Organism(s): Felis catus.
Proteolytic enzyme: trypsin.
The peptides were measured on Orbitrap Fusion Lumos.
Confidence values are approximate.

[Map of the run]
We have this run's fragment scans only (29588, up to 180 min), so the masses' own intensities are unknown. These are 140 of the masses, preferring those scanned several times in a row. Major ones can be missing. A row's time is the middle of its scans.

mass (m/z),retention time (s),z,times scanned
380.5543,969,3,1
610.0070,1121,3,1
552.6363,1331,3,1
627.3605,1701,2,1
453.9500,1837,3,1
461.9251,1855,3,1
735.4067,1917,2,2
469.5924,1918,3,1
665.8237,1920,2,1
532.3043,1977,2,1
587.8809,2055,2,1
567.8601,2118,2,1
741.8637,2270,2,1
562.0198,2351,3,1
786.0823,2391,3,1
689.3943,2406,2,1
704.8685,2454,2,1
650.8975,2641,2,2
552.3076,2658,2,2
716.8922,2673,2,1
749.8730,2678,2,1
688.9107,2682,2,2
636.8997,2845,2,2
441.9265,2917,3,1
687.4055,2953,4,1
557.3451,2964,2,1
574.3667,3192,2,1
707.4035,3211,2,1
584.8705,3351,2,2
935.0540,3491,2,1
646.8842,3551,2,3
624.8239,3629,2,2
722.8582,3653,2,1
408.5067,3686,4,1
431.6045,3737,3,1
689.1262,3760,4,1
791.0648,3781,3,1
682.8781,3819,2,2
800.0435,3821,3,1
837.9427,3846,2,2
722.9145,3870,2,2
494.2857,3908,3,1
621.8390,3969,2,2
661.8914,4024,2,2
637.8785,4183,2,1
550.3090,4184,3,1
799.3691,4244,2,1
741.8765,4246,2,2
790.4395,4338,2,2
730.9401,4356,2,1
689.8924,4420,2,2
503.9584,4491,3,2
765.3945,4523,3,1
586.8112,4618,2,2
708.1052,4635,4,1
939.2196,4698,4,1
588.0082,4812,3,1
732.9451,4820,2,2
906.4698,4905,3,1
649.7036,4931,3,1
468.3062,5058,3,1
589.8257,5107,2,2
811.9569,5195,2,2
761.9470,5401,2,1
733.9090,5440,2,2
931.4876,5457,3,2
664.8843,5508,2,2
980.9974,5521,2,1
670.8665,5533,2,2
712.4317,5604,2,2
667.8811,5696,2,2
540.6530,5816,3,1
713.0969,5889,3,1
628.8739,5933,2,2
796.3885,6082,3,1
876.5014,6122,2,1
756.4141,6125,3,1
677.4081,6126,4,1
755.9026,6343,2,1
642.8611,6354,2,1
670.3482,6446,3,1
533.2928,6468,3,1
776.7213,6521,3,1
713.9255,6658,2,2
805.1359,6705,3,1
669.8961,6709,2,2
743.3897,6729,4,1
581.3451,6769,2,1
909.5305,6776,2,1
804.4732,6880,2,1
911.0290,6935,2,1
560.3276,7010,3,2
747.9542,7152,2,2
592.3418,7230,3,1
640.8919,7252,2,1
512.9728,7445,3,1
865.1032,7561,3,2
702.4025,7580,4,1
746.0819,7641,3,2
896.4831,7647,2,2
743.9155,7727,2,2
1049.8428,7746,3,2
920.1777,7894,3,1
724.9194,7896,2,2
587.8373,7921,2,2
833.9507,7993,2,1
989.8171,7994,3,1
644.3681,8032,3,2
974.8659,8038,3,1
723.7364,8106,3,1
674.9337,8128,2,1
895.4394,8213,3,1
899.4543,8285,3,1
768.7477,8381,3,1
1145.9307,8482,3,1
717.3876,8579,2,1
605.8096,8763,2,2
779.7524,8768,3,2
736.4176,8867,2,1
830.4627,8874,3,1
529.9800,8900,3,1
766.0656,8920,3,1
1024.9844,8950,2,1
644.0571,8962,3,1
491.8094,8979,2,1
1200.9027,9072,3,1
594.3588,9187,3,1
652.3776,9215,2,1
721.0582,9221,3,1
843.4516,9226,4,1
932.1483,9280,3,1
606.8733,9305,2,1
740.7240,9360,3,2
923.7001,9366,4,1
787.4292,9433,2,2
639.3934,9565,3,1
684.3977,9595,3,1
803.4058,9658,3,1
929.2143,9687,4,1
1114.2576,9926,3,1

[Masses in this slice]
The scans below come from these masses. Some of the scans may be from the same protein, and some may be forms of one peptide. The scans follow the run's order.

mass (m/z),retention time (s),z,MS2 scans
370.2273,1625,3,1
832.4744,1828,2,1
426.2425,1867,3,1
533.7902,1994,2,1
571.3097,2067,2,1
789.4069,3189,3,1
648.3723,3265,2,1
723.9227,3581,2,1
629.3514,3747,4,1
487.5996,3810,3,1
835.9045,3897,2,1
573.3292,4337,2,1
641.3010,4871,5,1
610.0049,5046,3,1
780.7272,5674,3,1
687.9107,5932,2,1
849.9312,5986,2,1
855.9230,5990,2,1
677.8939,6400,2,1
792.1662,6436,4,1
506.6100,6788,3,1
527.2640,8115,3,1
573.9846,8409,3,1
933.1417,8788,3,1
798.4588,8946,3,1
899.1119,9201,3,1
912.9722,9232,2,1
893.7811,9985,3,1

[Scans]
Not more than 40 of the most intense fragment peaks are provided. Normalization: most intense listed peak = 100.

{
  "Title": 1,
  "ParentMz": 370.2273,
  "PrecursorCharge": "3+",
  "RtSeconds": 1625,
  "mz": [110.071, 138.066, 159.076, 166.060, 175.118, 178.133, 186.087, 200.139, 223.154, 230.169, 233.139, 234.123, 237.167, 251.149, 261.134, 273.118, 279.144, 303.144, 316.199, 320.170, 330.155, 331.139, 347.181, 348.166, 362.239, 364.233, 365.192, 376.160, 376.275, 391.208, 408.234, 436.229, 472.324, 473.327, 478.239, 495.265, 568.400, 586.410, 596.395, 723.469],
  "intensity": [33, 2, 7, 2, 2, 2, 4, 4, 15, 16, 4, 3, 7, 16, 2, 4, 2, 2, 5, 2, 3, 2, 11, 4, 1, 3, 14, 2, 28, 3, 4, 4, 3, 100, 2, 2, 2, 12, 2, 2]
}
Peptide: SANLHLPK[TMT6plex] - almost certain
Source protein: Serpin domain-containing protein (SERPINA4, A0ABI7Y024)
Peak identities: 110.071 -> Imm-H, 159.076 -> b2+, 186.087 -> AN internal, 223.154 -> LH-CO internal, 230.169 -> intact tag, 237.167 -> y2++, 251.149 -> LH internal, 273.118 -> b3+, 362.239 -> y4++, 364.233 -> LHL internal, 365.192 -> NLH internal, 376.275 -> y1+, 436.229 -> ANLH internal, 473.327 -> y2+, 568.400 -> y3-H2O+, 586.410 -> y3+, 723.469 -> y4+

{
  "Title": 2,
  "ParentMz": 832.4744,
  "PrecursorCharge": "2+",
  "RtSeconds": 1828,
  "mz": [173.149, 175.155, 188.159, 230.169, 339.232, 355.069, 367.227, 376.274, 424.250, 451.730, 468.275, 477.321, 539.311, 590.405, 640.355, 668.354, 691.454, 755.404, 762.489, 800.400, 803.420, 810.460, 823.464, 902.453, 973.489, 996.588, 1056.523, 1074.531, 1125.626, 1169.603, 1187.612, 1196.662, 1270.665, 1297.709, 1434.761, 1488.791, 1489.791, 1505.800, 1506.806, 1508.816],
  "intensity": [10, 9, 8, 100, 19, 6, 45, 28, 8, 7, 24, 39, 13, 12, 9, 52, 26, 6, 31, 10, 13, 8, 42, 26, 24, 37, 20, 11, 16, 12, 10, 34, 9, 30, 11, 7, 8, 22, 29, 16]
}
Peptide: [TMT6plex]-HTAEYAATITK[TMT6plex] - almost certain
Source protein: Aminopeptidase (ENPEP, A0ABI7YXB6)
Peak identities: 230.169 -> intact tag, 339.232 -> a1+, 367.227 -> b1+, 376.274 -> y1+, 451.730 -> b6++, 468.275 -> b2+, 477.321 -> y2+, 539.311 -> b3+, 590.405 -> y3+, 640.355 -> y10-H2O++, 668.354 -> b4+, 691.454 -> y4+, 762.489 -> y5+, 823.464 -> parent-H2O++, 902.453 -> b6+, 973.489 -> b7+, 996.588 -> y7+, 1056.523 -> b8-H2O+, 1074.531 -> b8+, 1125.626 -> y8+, 1169.603 -> b9-H2O+, 1187.612 -> b9+, 1196.662 -> y9+, 1270.665 -> b10-H2O+, 1297.709 -> y10+

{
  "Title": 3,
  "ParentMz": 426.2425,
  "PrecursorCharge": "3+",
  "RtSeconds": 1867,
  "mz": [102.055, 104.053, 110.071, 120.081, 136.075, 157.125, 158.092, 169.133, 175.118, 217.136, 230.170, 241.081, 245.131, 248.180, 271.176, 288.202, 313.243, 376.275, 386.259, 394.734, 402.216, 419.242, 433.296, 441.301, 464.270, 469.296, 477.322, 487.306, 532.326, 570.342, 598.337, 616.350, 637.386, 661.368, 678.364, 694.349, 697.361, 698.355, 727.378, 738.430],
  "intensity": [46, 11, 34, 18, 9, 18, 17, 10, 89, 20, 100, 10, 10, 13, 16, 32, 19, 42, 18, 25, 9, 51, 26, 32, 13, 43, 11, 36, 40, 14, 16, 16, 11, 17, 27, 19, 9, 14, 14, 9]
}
Peptide: EK[TMT6plex]EELMLR - almost certain
Source protein: FERM domain-containing protein (EZR, A0ABI7YBG6)
Peak identities: 102.055 -> a1+, 104.053 -> Imm-M, 158.092 -> y1-NH3+, 175.118 -> y1+, 217.136 -> LM-CO internal, 230.170 -> intact tag, 245.131 -> LM internal, 271.176 -> y2-NH3+, 288.202 -> y2+, 402.216 -> y3-NH3+, 419.242 -> y3+, 469.296 -> b2-H2O+, 487.306 -> b2+, 532.326 -> y4+, 598.337 -> b3-H2O+, 616.350 -> b3+, 661.368 -> y5+, 727.378 -> b4-H2O+

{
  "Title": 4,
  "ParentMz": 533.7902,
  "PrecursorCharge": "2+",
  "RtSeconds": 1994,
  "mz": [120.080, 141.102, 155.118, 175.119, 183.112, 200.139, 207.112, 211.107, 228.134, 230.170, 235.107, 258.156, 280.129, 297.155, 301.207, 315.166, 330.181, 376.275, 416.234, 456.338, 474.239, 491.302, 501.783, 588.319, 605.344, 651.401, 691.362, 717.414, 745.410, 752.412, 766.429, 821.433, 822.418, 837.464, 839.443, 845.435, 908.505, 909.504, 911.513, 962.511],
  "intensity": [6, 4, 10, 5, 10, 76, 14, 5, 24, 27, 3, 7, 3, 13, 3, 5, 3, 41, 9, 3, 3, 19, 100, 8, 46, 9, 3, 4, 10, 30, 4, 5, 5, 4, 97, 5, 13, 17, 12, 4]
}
Peptide: NISFNDK[TMT6plex] - almost certain
Source protein: FERM domain-containing protein (EZR, A0ABI7YBG6)
Peak identities: 120.080 -> Imm-F, 200.139 -> a2+, 207.112 -> SF-CO internal, 211.107 -> b2-NH3+, 228.134 -> b2+, 230.170 -> intact tag, 235.107 -> SF internal, 297.155 -> b3-H2O+, 315.166 -> b3+, 376.275 -> y1+, 491.302 -> y2+, 588.319 -> y3-NH3+, 605.344 -> y3+, 752.412 -> y4+, 821.433 -> y5-H2O+, 822.418 -> y5-NH3+, 839.443 -> y5+

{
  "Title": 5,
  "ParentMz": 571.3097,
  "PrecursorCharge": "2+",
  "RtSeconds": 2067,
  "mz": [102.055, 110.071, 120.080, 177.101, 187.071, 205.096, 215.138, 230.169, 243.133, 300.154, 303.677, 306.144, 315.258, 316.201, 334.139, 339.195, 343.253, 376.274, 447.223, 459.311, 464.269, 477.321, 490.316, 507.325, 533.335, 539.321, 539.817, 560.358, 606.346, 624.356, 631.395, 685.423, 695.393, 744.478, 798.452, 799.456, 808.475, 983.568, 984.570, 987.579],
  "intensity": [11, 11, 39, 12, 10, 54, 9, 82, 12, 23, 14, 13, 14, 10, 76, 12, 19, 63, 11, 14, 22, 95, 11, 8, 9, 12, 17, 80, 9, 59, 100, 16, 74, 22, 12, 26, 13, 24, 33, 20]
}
Peptide: FGELAM[Oxidation]TK[TMT6plex] - almost certain
Source protein: enoyl-CoA hydratase (HADHA, A0ABI7XMS2)
Peak identities: 102.055 -> Imm-E, 120.080 -> Imm-F, 177.101 -> a2+, 187.071 -> GE internal, 205.096 -> b2+, 215.138 -> EL-CO internal, 230.169 -> intact tag, 243.133 -> EL internal, 300.154 -> GEL internal, 306.144 -> a3+, 334.139 -> b3+, 339.195 -> y4-H2O++, 376.274 -> y1+, 447.223 -> b4+, 459.311 -> y2-H2O+, 477.321 -> y2+, 560.358 -> y3-CH4SO+, 606.346 -> y3-H2O+, 624.356 -> y3+, 631.395 -> y4-CH4SO+, 695.393 -> y4+, 744.478 -> y5-CH4SO+, 808.475 -> y5+

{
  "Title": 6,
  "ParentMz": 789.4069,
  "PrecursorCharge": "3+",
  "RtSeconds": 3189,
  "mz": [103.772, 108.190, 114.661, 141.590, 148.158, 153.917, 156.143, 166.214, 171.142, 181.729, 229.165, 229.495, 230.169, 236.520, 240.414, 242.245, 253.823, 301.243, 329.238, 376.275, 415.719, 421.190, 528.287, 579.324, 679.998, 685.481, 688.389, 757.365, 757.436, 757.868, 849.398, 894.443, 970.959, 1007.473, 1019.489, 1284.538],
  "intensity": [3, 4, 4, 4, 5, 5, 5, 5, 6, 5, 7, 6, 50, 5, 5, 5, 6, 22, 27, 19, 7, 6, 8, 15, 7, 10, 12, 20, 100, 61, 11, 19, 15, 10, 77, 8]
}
Peptide: [TMT6plex]-VPPK[TMT6plex]SDVC[Carbamidomethyl]SDEDLQYR - highly likely
Source protein: enoyl-CoA hydratase (HADHA, A0ABI7XMS2)
Peak identities: 230.169 -> intact tag, 301.243 -> a1+, 329.238 -> b1+, 579.324 -> y4+, 679.998 -> y15+++, 894.443 -> b12++, 970.959 -> y14++, 1019.489 -> y15++, 1284.538 -> y10+

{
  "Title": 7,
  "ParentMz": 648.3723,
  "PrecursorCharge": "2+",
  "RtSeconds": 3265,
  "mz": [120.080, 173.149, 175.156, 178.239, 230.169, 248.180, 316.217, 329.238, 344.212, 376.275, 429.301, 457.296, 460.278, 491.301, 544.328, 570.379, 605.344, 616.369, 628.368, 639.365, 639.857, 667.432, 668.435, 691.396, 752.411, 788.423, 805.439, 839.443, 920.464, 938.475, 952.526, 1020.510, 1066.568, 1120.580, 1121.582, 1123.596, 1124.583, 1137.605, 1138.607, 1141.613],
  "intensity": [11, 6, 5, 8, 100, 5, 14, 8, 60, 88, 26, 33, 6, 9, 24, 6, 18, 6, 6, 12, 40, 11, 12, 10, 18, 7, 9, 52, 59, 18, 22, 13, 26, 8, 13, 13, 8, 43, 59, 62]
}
Relative to scan 4, this peptide measures about 229.16 Da heavier. Shared peaks include that scan's y1+, y2+, y3+, y4+ and y5+. Moved by the same mass: that scan's b2+ to 457.296, b3+ to 544.328.
Peptide: [TMT6plex]-NISFNDK[TMT6plex] - almost certain
Source protein: FERM domain-containing protein (EZR, A0ABI7YBG6)
Peak identities: 120.080 -> Imm-F, 230.169 -> intact tag, 316.217 -> a1+, 344.212 -> b1+, 376.275 -> y1+, 429.301 -> a2+, 457.296 -> b2+, 491.301 -> y2+, 544.328 -> b3+, 605.344 -> y3+, 639.365 -> parent-H2O++, 639.857 -> parent-NH3++, 691.396 -> b4+, 752.411 -> y4+, 805.439 -> b5+, 839.443 -> y5+, 920.464 -> b6+, 952.526 -> y6+

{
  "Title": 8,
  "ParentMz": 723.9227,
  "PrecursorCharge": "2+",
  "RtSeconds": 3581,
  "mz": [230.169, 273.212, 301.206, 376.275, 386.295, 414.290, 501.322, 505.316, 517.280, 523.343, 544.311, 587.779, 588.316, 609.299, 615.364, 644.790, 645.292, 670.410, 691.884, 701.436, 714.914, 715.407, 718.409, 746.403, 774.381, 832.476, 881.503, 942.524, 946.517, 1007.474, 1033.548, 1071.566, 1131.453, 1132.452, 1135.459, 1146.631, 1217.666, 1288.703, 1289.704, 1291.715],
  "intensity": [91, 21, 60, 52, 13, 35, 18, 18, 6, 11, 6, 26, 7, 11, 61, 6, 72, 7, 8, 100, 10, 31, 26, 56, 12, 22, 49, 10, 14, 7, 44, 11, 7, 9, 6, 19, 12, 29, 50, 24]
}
Peptide: [TMT6plex]-AISNMPVEK[TMT6plex] - almost certain
Source protein: Aminopeptidase (ENPEP, A0ABI7YXB6)
Peak identities: 230.169 -> intact tag, 273.212 -> a1+, 301.206 -> b1+, 376.275 -> y1+, 386.295 -> a2+, 414.290 -> b2+, 501.322 -> b3+, 505.316 -> y2+, 517.280 -> y7++, 615.364 -> b4+, 701.436 -> y4+, 714.914 -> parent-H2O++, 715.407 -> parent-NH3++, 718.409 -> a5+, 746.403 -> b5+, 832.476 -> y5+, 942.524 -> b7+, 946.517 -> y6+, 1033.548 -> y7+, 1071.566 -> b8+, 1146.631 -> y8+

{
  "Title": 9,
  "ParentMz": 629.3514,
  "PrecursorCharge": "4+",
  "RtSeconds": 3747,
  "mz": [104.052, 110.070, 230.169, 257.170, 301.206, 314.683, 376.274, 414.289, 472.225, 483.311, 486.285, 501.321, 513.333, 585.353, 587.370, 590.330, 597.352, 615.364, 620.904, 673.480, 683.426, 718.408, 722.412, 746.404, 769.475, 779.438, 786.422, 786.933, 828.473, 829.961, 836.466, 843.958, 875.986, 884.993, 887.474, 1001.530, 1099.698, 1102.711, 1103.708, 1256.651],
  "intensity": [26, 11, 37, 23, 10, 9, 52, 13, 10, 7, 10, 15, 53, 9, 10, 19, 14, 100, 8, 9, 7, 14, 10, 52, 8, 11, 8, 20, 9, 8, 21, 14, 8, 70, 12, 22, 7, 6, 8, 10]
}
Against scan 8, this peptide measures about 1067.55 Da heavier. The peaks in common include scan 8's b1+, b2+, b3+, b4+, b5+ and y1+.
Peptide: [TMT6plex]-AISNMPVEK[TMT6plex]EESLDHK[TMT6plex] - almost certain
Source protein: Aminopeptidase (ENPEP, A0ABI7YXB6)
Peak identities: 104.052 -> Imm-M, 110.070 -> Imm-H, 230.169 -> intact tag, 257.170 -> y2++, 301.206 -> b1+, 314.683 -> y3++, 376.274 -> y1+, 414.289 -> b2+, 483.311 -> b3-H2O+, 501.321 -> b3+, 513.333 -> y2+, 587.370 -> a4+, 590.330 -> y11+++, 597.352 -> b4-H2O+, 615.364 -> b4+, 683.426 -> PVEK[TMT6plex] internal, 718.408 -> a5+, 722.412 -> y8++, 746.404 -> b5+, 779.438 -> b10++, 786.933 -> y9++, 828.473 -> y5+, 836.466 -> y10++, 843.958 -> b11++, 875.986 -> y11-H2O++, 884.993 -> y11++, 887.474 -> b12++, 1001.530 -> b14++

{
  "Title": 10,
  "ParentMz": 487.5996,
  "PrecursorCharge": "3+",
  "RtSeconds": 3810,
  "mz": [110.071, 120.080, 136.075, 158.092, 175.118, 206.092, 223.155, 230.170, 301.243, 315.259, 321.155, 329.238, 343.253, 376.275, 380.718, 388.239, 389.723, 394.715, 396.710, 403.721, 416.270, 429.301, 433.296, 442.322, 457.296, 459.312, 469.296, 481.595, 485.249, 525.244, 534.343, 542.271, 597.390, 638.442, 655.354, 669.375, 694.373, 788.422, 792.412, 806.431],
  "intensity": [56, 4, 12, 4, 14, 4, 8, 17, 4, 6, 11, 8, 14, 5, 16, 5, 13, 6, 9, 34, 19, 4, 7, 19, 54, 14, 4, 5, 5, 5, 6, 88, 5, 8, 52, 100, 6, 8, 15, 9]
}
Peptide: [TMT6plex]-INPDHIGFYR - almost certain
Source protein: Aminopeptidase (ENPEP, A0ABI7YXB6)
Peak identities: 110.071 -> Imm-H, 120.080 -> Imm-F, 136.075 -> Imm-Y, 158.092 -> y1-NH3+, 175.118 -> y1+, 230.170 -> intact tag, 315.259 -> a1+, 321.155 -> y2-NH3+, 343.253 -> b1+, 394.715 -> b5-H2O++, 396.710 -> y6++, 403.721 -> b5++, 429.301 -> a2+, 457.296 -> b2+, 481.595 -> parent-H2O+++, 485.249 -> y3+, 525.244 -> y4-NH3+, 542.271 -> y4+, 655.354 -> y5+, 669.375 -> b4+, 788.422 -> b5-H2O+, 792.412 -> y6+, 806.431 -> b5+

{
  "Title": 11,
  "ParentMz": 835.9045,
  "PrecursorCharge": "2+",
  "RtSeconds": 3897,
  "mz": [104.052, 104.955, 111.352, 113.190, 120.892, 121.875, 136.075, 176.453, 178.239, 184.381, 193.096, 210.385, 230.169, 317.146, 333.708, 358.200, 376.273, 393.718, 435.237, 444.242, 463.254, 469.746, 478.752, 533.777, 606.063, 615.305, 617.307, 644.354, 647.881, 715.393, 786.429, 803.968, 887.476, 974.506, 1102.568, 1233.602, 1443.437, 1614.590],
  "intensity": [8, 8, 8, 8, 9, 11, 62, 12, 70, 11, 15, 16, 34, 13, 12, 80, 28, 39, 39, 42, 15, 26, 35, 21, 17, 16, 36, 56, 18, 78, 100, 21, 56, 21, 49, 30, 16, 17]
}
Peptide: [TMT6plex]-GVGSNAATSQMAGGYA - highly likely
Source protein: Plasmolipin (PLLP, A0ABI7VYJ0)
Peak identities: 104.052 -> Imm-M, 136.075 -> Imm-Y, 230.169 -> intact tag, 317.146 -> TSQ internal, 644.354 -> b5+, 715.393 -> b6+, 786.429 -> b7+, 887.476 -> b8+, 974.506 -> b9+, 1102.568 -> b10+, 1233.602 -> b11+

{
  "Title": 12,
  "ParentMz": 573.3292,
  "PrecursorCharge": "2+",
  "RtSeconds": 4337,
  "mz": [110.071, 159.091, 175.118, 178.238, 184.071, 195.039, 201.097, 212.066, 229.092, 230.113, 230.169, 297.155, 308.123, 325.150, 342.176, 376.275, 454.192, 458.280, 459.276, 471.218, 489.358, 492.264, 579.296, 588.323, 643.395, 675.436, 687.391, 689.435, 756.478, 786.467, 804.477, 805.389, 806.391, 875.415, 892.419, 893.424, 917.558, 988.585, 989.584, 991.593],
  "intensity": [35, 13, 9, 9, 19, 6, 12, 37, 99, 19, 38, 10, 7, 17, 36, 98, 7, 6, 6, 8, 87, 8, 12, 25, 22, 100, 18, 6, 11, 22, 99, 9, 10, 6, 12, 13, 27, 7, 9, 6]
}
Peptide: NNIEWLK[TMT6plex] - almost certain
Source protein: Aminopeptidase (ENPEP, A0ABI7YXB6)
Peak identities: 159.091 -> Imm-W, 201.097 -> a2+, 212.066 -> b2-NH3+, 229.092 -> b2+, 230.169 -> intact tag, 325.150 -> b3-NH3+, 342.176 -> b3+, 376.275 -> y1+, 454.192 -> b4-NH3+, 471.218 -> b4+, 489.358 -> y2+, 675.436 -> y3+, 786.467 -> y4-H2O+, 804.477 -> y4+, 917.558 -> y5+

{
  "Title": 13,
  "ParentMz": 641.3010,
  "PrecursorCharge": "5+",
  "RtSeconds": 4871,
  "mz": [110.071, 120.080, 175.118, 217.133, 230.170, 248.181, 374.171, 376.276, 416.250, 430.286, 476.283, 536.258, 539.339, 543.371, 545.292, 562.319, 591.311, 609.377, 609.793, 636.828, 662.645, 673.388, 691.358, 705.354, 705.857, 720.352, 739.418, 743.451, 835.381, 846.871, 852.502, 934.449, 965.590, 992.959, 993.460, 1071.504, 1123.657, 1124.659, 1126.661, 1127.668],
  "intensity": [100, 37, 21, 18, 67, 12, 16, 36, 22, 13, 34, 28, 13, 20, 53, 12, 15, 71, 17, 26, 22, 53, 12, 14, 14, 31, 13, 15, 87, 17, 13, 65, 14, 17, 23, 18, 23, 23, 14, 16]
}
Peptide: WEK[TMT6plex]PFEPEHTTEEDFHVDEDTTVR - almost certain
Source protein: Serpin domain-containing protein (SERPINA4, A0ABI7Y024)
Peak identities: 110.071 -> Imm-H, 120.080 -> Imm-F, 175.118 -> y1+, 230.170 -> intact tag, 374.171 -> PFE internal, 476.283 -> y4+, 536.258 -> y9++, 591.311 -> y5+, 609.793 -> y10++, 636.828 -> b8++, 673.388 -> b3+, 705.354 -> b9++, 705.857 -> b9++ M+1, 720.352 -> y6+, 835.381 -> y7+, 846.871 -> y14++, 934.449 -> y8+, 992.959 -> b14++, 993.460 -> b14++ M+1, 1071.504 -> y9+

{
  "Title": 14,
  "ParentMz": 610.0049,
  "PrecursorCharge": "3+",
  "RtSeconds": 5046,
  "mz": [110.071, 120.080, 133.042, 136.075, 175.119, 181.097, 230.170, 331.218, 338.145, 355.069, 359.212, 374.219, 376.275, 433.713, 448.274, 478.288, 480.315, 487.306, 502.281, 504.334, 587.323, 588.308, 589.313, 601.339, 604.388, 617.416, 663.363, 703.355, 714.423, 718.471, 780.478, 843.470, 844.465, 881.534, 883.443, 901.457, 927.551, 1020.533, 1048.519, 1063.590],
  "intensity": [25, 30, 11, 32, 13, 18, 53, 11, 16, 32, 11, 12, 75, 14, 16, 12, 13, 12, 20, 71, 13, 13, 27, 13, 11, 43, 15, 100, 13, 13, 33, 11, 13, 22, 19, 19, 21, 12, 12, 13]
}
Peptide: [TMT6plex]-SGQSNPTFYLQK[TMT6plex] - almost certain
Source protein: Acyl-CoA dehydrogenase family member 11 (ACAD11, A0ABI8A4X9)
Peak identities: 120.080 -> Imm-F, 136.075 -> Imm-Y, 230.170 -> intact tag, 374.219 -> b2+, 376.275 -> y1+, 487.306 -> y2-NH3+, 502.281 -> b3+, 504.334 -> y2+, 589.313 -> b4+, 617.416 -> y3+, 703.355 -> b5+, 780.478 -> y4+, 883.443 -> b7-H2O+, 901.457 -> b7+, 927.551 -> y5+, 1020.533 -> a8+, 1048.519 -> b8+

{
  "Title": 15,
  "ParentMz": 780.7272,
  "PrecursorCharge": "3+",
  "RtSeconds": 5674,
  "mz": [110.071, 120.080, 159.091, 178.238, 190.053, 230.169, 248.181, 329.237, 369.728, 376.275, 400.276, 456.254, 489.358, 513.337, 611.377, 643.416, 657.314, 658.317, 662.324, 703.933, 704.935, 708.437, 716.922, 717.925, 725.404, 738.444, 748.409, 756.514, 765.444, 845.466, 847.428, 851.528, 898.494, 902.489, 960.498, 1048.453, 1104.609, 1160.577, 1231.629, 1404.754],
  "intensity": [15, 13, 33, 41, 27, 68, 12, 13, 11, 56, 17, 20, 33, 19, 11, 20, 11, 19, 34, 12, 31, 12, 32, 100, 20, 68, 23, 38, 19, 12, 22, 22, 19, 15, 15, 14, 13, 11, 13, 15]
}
Peptide: [Acetyl]-M[Oxidation]EGGASLEPETTEVLPQHK[TMT6plex] - highly likely
Source protein: Acyl-CoA dehydrogenase family member 11 (ACAD11, A0ABI8A4X9)
Peak identities: 110.071 -> Imm-H, 190.053 -> b1+, 230.169 -> intact tag, 369.728 -> y4++, 376.275 -> y1+, 513.337 -> y2+, 738.444 -> y4+, 851.528 -> y5+

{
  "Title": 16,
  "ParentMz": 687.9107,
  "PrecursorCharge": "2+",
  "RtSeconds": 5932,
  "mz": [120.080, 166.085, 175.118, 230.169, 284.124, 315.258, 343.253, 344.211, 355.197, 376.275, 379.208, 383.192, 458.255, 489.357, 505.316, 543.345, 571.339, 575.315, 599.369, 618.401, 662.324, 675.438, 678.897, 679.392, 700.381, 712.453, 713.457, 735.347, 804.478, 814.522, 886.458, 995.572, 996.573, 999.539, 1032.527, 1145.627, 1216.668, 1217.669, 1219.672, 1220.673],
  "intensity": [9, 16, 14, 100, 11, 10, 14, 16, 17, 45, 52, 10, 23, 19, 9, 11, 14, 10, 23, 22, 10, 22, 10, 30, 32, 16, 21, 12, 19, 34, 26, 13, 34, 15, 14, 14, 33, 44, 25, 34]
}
Against scan 12, the neutral mass is about 229.16 Da heavier. Recurring here: scan 12's y1+, y2+, y3+ and y4+. Moved by the same mass: that scan's b2+ to 458.255, b3+ to 571.339, b4+ to 700.381.
Peptide: [TMT6plex]-NNIEWLK[TMT6plex] - almost certain
Source protein: Aminopeptidase (ENPEP, A0ABI7YXB6)
Peak identities: 230.169 -> intact tag, 344.211 -> b1+, 376.275 -> y1+, 458.255 -> b2+, 489.357 -> y2+, 543.345 -> a3+, 571.339 -> b3+, 675.438 -> y3+, 678.897 -> parent-H2O++, 679.392 -> parent-NH3++, 700.381 -> b4+, 804.478 -> y4+, 886.458 -> b5+, 999.539 -> b6+
Likely also present: [TMT6plex]-LQQLPADFGR (2+, m/z 687.39): 175.118 -> y1+, 379.208 -> y3+, 599.369 -> b3+, 662.324 -> y6+, 712.453 -> b4+, 995.572 -> b7+

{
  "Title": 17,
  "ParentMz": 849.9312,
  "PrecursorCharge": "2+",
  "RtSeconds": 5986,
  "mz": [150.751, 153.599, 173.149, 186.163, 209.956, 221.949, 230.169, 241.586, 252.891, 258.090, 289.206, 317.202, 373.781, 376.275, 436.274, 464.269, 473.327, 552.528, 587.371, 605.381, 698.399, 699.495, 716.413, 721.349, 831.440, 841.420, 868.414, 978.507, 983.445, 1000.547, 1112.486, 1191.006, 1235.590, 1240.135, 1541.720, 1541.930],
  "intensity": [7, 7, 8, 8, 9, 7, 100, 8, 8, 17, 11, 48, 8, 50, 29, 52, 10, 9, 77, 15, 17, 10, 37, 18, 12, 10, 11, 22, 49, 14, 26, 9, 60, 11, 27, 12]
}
Peptide: [TMT6plex]-SFPC[Carbamidomethyl]FDEPNK[TMT6plex] - almost certain
Source protein: Aminopeptidase (ENPEP, A0ABI7YXB6)
Peak identities: 230.169 -> intact tag, 258.090 -> PC[Carbamidomethyl] internal, 289.206 -> a1+, 317.202 -> b1+, 376.275 -> y1+, 436.274 -> a2+, 464.269 -> b2+, 587.371 -> y3+, 698.399 -> y4-H2O+, 716.413 -> y4+, 721.349 -> b4+, 831.440 -> y5+, 841.420 -> parent-NH3++, 868.414 -> b5+, 978.507 -> y6+, 983.445 -> b6+, 1112.486 -> b7+, 1235.590 -> y8+

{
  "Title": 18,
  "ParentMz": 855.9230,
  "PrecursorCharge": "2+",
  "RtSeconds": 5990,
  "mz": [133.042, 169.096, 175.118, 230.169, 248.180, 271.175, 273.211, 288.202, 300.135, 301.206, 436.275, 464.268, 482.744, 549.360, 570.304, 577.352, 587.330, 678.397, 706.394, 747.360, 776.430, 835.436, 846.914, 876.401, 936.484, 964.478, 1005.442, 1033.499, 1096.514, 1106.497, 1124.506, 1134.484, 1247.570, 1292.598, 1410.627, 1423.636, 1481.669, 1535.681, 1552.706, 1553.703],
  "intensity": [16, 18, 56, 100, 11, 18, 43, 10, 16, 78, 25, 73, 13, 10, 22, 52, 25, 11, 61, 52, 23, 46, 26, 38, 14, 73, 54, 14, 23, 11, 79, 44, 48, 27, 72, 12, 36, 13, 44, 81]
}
Peptide: [TMT6plex]-AYLEEEC[Carbamidomethyl]PAMLR - almost certain
Source protein: Ig-like domain-containing protein (AZGP1, A0ABI7WDX1)
Peak identities: 133.042 -> Imm-C(cam), 169.096 -> PA internal, 175.118 -> y1+, 230.169 -> intact tag, 271.175 -> y2-NH3+, 273.211 -> a1+, 288.202 -> y2+, 300.135 -> PAM internal, 301.206 -> b1+, 436.275 -> a2+, 464.268 -> b2+, 549.360 -> a3+, 570.304 -> y5-NH3+, 577.352 -> b3+, 587.330 -> y5+, 678.397 -> a4+, 706.394 -> b4+, 747.360 -> y6+, 835.436 -> b5+, 846.914 -> parent-H2O++, 876.401 -> y7+, 936.484 -> a6+, 964.478 -> b6+, 1005.442 -> y8+, 1096.514 -> a7+, 1106.497 -> b7-H2O+, 1124.506 -> b7+, 1134.484 -> y9+, 1247.570 -> y10+, 1292.598 -> b9+, 1410.627 -> y11+, 1423.636 -> b10+

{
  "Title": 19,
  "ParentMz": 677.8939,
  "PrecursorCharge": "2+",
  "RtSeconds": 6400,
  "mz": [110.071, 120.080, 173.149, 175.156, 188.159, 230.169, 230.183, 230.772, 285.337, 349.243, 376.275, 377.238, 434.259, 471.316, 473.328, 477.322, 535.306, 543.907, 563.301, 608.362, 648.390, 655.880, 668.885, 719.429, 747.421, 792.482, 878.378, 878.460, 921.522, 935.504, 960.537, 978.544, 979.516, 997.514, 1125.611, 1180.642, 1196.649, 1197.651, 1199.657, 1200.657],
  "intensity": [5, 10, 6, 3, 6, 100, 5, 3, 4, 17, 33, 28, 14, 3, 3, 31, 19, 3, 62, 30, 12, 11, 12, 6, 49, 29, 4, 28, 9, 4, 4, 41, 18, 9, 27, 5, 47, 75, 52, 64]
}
Peptide: [TMT6plex]-FGELAMTK[TMT6plex] - almost certain
Source protein: enoyl-CoA hydratase (HADHA, A0ABI7XMS2)
Peak identities: 120.080 -> Imm-F, 230.169 -> intact tag, 349.243 -> a1+, 376.275 -> y1+, 377.238 -> b1+, 434.259 -> b2+, 477.322 -> y2+, 535.306 -> a3+, 563.301 -> b3+, 608.362 -> y3+, 668.885 -> parent-H2O++, 719.429 -> a5+, 747.421 -> b5+, 792.482 -> y5+, 878.460 -> b6+, 921.522 -> y6+, 960.537 -> y7-H2O+, 978.544 -> y7+, 979.516 -> b7+

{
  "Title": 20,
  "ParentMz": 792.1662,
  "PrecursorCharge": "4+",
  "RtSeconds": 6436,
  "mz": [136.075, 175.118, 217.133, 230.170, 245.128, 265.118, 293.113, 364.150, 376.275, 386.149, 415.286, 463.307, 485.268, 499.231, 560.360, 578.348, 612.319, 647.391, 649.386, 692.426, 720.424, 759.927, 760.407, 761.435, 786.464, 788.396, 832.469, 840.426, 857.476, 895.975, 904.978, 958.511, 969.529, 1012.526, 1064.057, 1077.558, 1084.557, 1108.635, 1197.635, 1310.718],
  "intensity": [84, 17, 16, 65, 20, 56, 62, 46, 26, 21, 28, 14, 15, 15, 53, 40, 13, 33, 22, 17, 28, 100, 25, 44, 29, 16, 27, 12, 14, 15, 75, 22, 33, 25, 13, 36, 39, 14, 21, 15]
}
Peptide: YEAAYGK[TMT6plex]PFTPC[Carbamidomethyl]QLLIDHANSPSK[TMT6plex] - almost certain
Source protein: enoyl-CoA hydratase (HADHA, A0ABI7XMS2)
Peak identities: 136.075 -> Imm-Y, 217.133 -> PF-CO internal, 230.170 -> intact tag, 245.128 -> PF internal, 265.118 -> a2+, 293.113 -> b2+, 364.150 -> b3+, 376.275 -> y1+, 386.149 -> PC[Carbamidomethyl]Q internal, 415.286 -> GK[TMT6plex] internal, 463.307 -> y2+, 485.268 -> y7++, 499.231 -> PC[Carbamidomethyl]QL internal, 560.360 -> y3+, 578.348 -> YGK[TMT6plex] internal, 612.319 -> PC[Carbamidomethyl]QLL internal, 647.391 -> y4+, 649.386 -> AYGK[TMT6plex] internal, 761.435 -> y5+, 832.469 -> y6+, 840.426 -> b20+++, 895.975 -> y14-H2O++, 904.978 -> y14++, 958.511 -> y22+++, 969.529 -> y7+, 1012.526 -> b7+, 1077.558 -> y17++, 1084.557 -> y8+, 1197.635 -> y9+, 1310.718 -> y10+

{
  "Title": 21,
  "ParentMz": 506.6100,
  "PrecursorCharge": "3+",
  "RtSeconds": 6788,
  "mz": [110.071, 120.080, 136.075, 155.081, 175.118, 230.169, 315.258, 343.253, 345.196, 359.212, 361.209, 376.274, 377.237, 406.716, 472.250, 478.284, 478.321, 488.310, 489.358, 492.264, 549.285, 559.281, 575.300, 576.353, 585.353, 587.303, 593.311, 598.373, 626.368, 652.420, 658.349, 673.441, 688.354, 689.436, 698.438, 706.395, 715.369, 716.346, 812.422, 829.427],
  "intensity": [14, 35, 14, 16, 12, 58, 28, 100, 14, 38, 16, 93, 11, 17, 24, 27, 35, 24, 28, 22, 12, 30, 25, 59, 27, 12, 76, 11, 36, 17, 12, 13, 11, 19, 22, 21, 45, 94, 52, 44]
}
Peptide: [TMT6plex]-DFTIPGVSPAER - almost certain
Source protein: Acyl-CoA dehydrogenase family member 11 (ACAD11, A0ABI8A4X9)
Peak identities: 120.080 -> Imm-F, 175.118 -> y1+, 230.169 -> intact tag, 345.196 -> b1+, 406.716 -> y8++, 472.250 -> y4+, 492.264 -> b2+, 559.281 -> y5+, 575.300 -> b3-H2O+, 593.311 -> b3+, 658.349 -> y6+, 706.395 -> b4+, 715.369 -> y7+, 812.422 -> y8+

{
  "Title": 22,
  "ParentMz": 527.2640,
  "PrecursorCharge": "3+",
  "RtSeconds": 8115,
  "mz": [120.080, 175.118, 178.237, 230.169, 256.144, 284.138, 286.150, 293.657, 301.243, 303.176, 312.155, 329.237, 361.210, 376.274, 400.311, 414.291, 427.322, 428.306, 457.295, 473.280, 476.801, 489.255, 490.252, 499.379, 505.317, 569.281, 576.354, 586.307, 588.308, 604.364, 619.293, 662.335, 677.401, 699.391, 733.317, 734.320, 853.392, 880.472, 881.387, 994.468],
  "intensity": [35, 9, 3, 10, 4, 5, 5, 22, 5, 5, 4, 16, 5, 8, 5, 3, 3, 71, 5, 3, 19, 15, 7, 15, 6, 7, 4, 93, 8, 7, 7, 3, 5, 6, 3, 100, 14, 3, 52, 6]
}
Peptide: [TMT6plex]-MEEDFLPWQR - almost certain
Source protein: Aminopeptidase (ENPEP, A0ABI7YXB6)
Peak identities: 120.080 -> Imm-F, 175.118 -> y1+, 230.169 -> intact tag, 256.144 -> PW-CO internal, 284.138 -> PW internal, 286.150 -> y2-NH3+, 293.657 -> y4++, 303.176 -> y2+, 361.210 -> b1+, 489.255 -> y3+, 490.252 -> b2+, 569.281 -> y4-NH3+, 586.307 -> y4+, 619.293 -> b3+, 699.391 -> y5+, 734.320 -> b4+, 853.392 -> a5+, 881.387 -> b5+, 994.468 -> b6+

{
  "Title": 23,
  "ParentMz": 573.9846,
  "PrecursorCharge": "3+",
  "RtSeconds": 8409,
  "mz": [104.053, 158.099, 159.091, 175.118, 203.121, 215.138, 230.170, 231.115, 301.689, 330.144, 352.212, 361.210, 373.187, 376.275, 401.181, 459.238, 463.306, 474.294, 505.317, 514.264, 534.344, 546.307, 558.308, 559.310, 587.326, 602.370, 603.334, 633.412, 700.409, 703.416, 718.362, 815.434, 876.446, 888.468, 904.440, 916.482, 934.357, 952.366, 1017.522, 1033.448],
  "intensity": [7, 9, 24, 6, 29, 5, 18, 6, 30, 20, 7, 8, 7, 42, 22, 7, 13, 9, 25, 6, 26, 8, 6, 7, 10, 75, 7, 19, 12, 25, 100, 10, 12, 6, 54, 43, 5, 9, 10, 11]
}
Peptide: [TMT6plex]-MLEDWITPEK[TMT6plex] - almost certain
Source protein: Aminopeptidase (ENPEP, A0ABI7YXB6)
Peak identities: 104.053 -> Imm-M, 159.091 -> Imm-W, 215.138 -> IT internal, 230.170 -> intact tag, 301.689 -> y3++, 352.212 -> y4++, 361.210 -> b1+, 376.275 -> y1+, 474.294 -> b2+, 505.317 -> y2+, 559.310 -> y7++, 602.370 -> y3+, 603.334 -> b3+, 703.416 -> y4+, 718.362 -> b4+, 876.446 -> a5+, 904.440 -> b5+, 1017.522 -> b6+

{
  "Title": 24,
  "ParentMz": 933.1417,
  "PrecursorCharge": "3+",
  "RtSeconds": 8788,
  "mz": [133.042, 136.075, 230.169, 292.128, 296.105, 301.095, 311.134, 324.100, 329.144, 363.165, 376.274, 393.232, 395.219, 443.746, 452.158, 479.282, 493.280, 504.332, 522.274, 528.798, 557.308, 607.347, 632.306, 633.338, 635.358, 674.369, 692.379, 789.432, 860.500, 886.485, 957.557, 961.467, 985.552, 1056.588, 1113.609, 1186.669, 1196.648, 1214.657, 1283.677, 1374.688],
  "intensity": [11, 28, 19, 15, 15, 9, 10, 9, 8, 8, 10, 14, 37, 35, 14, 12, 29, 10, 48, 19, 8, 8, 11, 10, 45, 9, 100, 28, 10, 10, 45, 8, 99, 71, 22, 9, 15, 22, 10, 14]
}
Peptide: [TMT6plex]-SAEDLTDGSYDDILNVDQLQK[TMT6plex] - highly likely
Source protein: Armadillo repeat-containing domain-containing protein (LYPLA2, A0ABI7XXY3)
Peak identities: 136.075 -> Imm-Y, 230.169 -> intact tag, 376.274 -> y1+, 504.332 -> y2+, 528.798 -> y7-NH3++, 632.306 -> b4+, 860.500 -> y5+, 961.467 -> b7+, 1056.588 -> y7-NH3+

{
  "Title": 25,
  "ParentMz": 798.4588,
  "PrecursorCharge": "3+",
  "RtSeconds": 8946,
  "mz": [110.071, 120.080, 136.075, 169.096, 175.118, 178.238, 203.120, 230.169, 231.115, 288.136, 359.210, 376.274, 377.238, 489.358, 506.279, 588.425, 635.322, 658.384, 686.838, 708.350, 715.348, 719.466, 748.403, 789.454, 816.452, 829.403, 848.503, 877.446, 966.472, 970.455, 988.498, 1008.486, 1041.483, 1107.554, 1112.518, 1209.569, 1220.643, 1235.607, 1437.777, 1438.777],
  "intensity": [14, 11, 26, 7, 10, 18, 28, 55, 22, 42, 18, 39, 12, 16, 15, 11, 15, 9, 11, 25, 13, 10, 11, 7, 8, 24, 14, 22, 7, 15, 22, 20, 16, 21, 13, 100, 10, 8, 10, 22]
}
Peptide: [TMT6plex]-LPK[TMT6plex]MVGVPAAFDMMLTGR selected as M+1 - highly likely
Source protein: enoyl-CoA hydratase (HADHA, A0ABI7XMS2)
Peak identities: 120.080 -> Imm-F, 175.118 -> y1+, 230.169 -> intact tag, 288.136 -> MVG internal, 708.350 -> y6+, 1041.483 -> y9+, 1112.518 -> y10+, 1209.569 -> y11+

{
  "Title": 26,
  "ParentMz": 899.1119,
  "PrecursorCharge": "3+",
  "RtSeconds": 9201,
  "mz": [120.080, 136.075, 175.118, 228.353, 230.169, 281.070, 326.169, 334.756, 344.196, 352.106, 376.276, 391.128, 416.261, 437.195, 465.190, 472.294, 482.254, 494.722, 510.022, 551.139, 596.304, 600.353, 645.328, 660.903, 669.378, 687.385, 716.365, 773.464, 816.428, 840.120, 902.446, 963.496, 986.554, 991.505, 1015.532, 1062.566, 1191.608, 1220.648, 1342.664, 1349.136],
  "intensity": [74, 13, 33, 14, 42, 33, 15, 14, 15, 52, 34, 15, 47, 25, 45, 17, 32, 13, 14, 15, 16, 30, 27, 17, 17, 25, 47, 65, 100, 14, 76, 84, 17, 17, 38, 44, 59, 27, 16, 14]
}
Peptide: [TMT6plex]-ELQSEFVEVM[Oxidation]NEIWANDQIR - almost certain
Source protein: enoyl-CoA hydratase (HADHA, A0ABI7XMS2)
Peak identities: 120.080 -> Imm-F, 175.118 -> y1+, 230.169 -> intact tag, 391.128 -> M[Oxidation]NE internal, 416.261 -> y3+, 472.294 -> b2+, 600.353 -> b3+, 645.328 -> y5+, 669.378 -> b4-H2O+, 687.385 -> b4+, 716.365 -> y6+, 816.428 -> b5+, 902.446 -> y7+, 963.496 -> b6+, 1015.532 -> y8+, 1062.566 -> b7+, 1191.608 -> b8+

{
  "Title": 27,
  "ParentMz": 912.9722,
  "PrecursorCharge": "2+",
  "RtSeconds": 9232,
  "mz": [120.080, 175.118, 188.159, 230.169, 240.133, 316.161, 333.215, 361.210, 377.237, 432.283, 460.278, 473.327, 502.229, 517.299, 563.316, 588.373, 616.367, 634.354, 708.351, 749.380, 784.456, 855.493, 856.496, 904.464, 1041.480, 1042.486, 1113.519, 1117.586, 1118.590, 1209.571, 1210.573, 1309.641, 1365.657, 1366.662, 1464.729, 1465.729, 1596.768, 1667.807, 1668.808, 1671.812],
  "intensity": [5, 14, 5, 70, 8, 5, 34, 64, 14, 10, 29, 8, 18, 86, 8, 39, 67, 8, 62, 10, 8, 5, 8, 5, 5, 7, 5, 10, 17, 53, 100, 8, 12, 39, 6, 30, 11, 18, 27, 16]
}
Peptide: [TMT6plex]-MVGVPAAFDMMLTGR - almost certain
Source protein: enoyl-CoA hydratase (HADHA, A0ABI7XMS2)
Peak identities: 120.080 -> Imm-F, 175.118 -> y1+, 230.169 -> intact tag, 240.133 -> PAA internal, 316.161 -> y3-NH3+, 333.215 -> a1+, 361.210 -> b1+, 432.283 -> a2+, 460.278 -> b2+, 502.229 -> PAAFD internal, 517.299 -> b3+, 588.373 -> a4+, 616.367 -> b4+, 708.351 -> y6+, 784.456 -> b6+, 855.493 -> b7+, 904.464 -> parent-NH3++, 1041.480 -> y9+, 1117.586 -> b9+, 1209.571 -> y11+, 1365.657 -> y13+, 1464.729 -> y14+

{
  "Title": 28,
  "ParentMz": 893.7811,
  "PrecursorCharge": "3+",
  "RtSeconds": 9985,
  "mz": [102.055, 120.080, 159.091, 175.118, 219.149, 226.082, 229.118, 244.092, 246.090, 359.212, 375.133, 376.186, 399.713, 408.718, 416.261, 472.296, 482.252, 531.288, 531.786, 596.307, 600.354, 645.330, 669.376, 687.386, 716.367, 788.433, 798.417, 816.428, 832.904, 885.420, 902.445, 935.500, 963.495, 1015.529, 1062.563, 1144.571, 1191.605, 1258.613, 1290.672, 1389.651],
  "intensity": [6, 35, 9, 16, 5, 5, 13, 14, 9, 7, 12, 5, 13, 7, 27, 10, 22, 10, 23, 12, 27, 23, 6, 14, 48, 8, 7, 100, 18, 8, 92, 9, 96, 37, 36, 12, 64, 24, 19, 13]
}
Relative to scan 26, this peptide measures about 15.99 Da lighter. Shared peaks include scan 26's b7+, b8+, y1+, y3+, y5+, y6+, y7+ and y8+.
Peptide: [TMT6plex]-ELQSEFVEVMNEIWANDQIR - almost certain
Source protein: enoyl-CoA hydratase (HADHA, A0ABI7XMS2)
Peak identities: 102.055 -> Imm-E, 120.080 -> Imm-F, 159.091 -> Imm-W, 175.118 -> y1+, 226.082 -> NE-H2O internal, 229.118 -> VE internal, 244.092 -> NE internal, 246.090 -> MN internal, 359.212 -> b1+, 375.133 -> MNE internal, 376.186 -> EFV internal, 416.261 -> y3+, 472.296 -> b2+, 531.288 -> y4+, 600.354 -> b3+, 645.330 -> y5+, 669.376 -> b4-H2O+, 687.386 -> b4+, 716.367 -> y6+, 788.433 -> a5+, 798.417 -> b5-H2O+, 816.428 -> b5+, 885.420 -> y7-NH3+, 902.445 -> y7+, 935.500 -> a6+, 963.495 -> b6+, 1015.529 -> y8+, 1062.563 -> b7+, 1144.571 -> y9+, 1191.605 -> b8+, 1258.613 -> y10+, 1290.672 -> b9+, 1389.651 -> y11+

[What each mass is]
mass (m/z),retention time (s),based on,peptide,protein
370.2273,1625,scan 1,SANLHLPK[TMT6plex],SERPINA4
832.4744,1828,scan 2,[TMT6plex]-HTAEYAATITK[TMT6plex],ENPEP
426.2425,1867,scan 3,EK[TMT6plex]EELMLR,EZR
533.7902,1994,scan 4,NISFNDK[TMT6plex],EZR
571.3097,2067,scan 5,FGELAM[Oxidation]TK[TMT6plex],HADHA
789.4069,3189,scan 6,[TMT6plex]-VPPK[TMT6plex]SDVC[Carbamidomethyl]SDEDLQYR,HADHA
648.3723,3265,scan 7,[TMT6plex]-NISFNDK[TMT6plex],EZR
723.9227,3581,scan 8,[TMT6plex]-AISNMPVEK[TMT6plex],ENPEP
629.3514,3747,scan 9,[TMT6plex]-AISNMPVEK[TMT6plex]EESLDHK[TMT6plex],ENPEP
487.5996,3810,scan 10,[TMT6plex]-INPDHIGFYR,ENPEP
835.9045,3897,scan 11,[TMT6plex]-GVGSNAATSQMAGGYA,PLLP
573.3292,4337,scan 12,NNIEWLK[TMT6plex],ENPEP
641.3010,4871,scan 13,WEK[TMT6plex]PFEPEHTTEEDFHVDEDTTVR,SERPINA4
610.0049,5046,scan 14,[TMT6plex]-SGQSNPTFYLQK[TMT6plex],ACAD11
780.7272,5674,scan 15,[Acetyl]-M[Oxidation]EGGASLEPETTEVLPQHK[TMT6plex],ACAD11
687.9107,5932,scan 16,[TMT6plex]-NNIEWLK[TMT6plex],ENPEP
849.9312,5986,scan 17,[TMT6plex]-SFPC[Carbamidomethyl]FDEPNK[TMT6plex],ENPEP
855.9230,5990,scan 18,[TMT6plex]-AYLEEEC[Carbamidomethyl]PAMLR,AZGP1
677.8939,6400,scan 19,[TMT6plex]-FGELAMTK[TMT6plex],HADHA
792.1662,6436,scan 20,YEAAYGK[TMT6plex]PFTPC[Carbamidomethyl]QLLIDHANSPSK[TMT6plex],HADHA
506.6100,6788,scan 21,[TMT6plex]-DFTIPGVSPAER,ACAD11
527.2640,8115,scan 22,[TMT6plex]-MEEDFLPWQR,ENPEP
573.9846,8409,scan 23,[TMT6plex]-MLEDWITPEK[TMT6plex],ENPEP
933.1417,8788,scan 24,[TMT6plex]-SAEDLTDGSYDDILNVDQLQK[TMT6plex],LYPLA2
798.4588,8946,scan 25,[TMT6plex]-LPK[TMT6plex]MVGVPAAFDMMLTGR selected as M+1,HADHA
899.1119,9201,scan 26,[TMT6plex]-ELQSEFVEVM[Oxidation]NEIWANDQIR,HADHA
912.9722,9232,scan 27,[TMT6plex]-MVGVPAAFDMMLTGR,HADHA
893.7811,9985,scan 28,[TMT6plex]-ELQSEFVEVMNEIWANDQIR,HADHA

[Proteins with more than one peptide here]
- Scans 1 and 13: 2 peptides of Serpin domain-containing protein (SERPINA4, A0ABI7Y024). These scans cover residues 285-308 and 374-381 of its 500 residues.
- Scans 2, 8, 9, 10, 12, 16, 17, 22 and 23: 8 peptides of Aminopeptidase (ENPEP, A0ABI7YXB6). These scans cover residues 225-234, 250-265, 312-322, 483-492, 614-623, 680-689 and 929-935 of its 952 residues.
- Scans 3, 4 and 7: 2 peptides of FERM domain-containing protein (EZR, A0ABI7YBG6). These scans cover residues 247-253 and 343-350 of its 603 residues.
- Scans 5, 6, 19, 20, 25, 26, 27 and 28: 6 peptides of enoyl-CoA hydratase (HADHA, A0ABI7XMS2). These scans cover residues 67-86, 188-205, 327-334, 661-676 and 764-787 of its 791 residues.
- Scans 14, 15 and 21: 3 peptides of Acyl-CoA dehydrogenase family member 11 (ACAD11, A0ABI8A4X9). These scans cover residues 1-19, 51-62 and 131-142 of its 781 residues.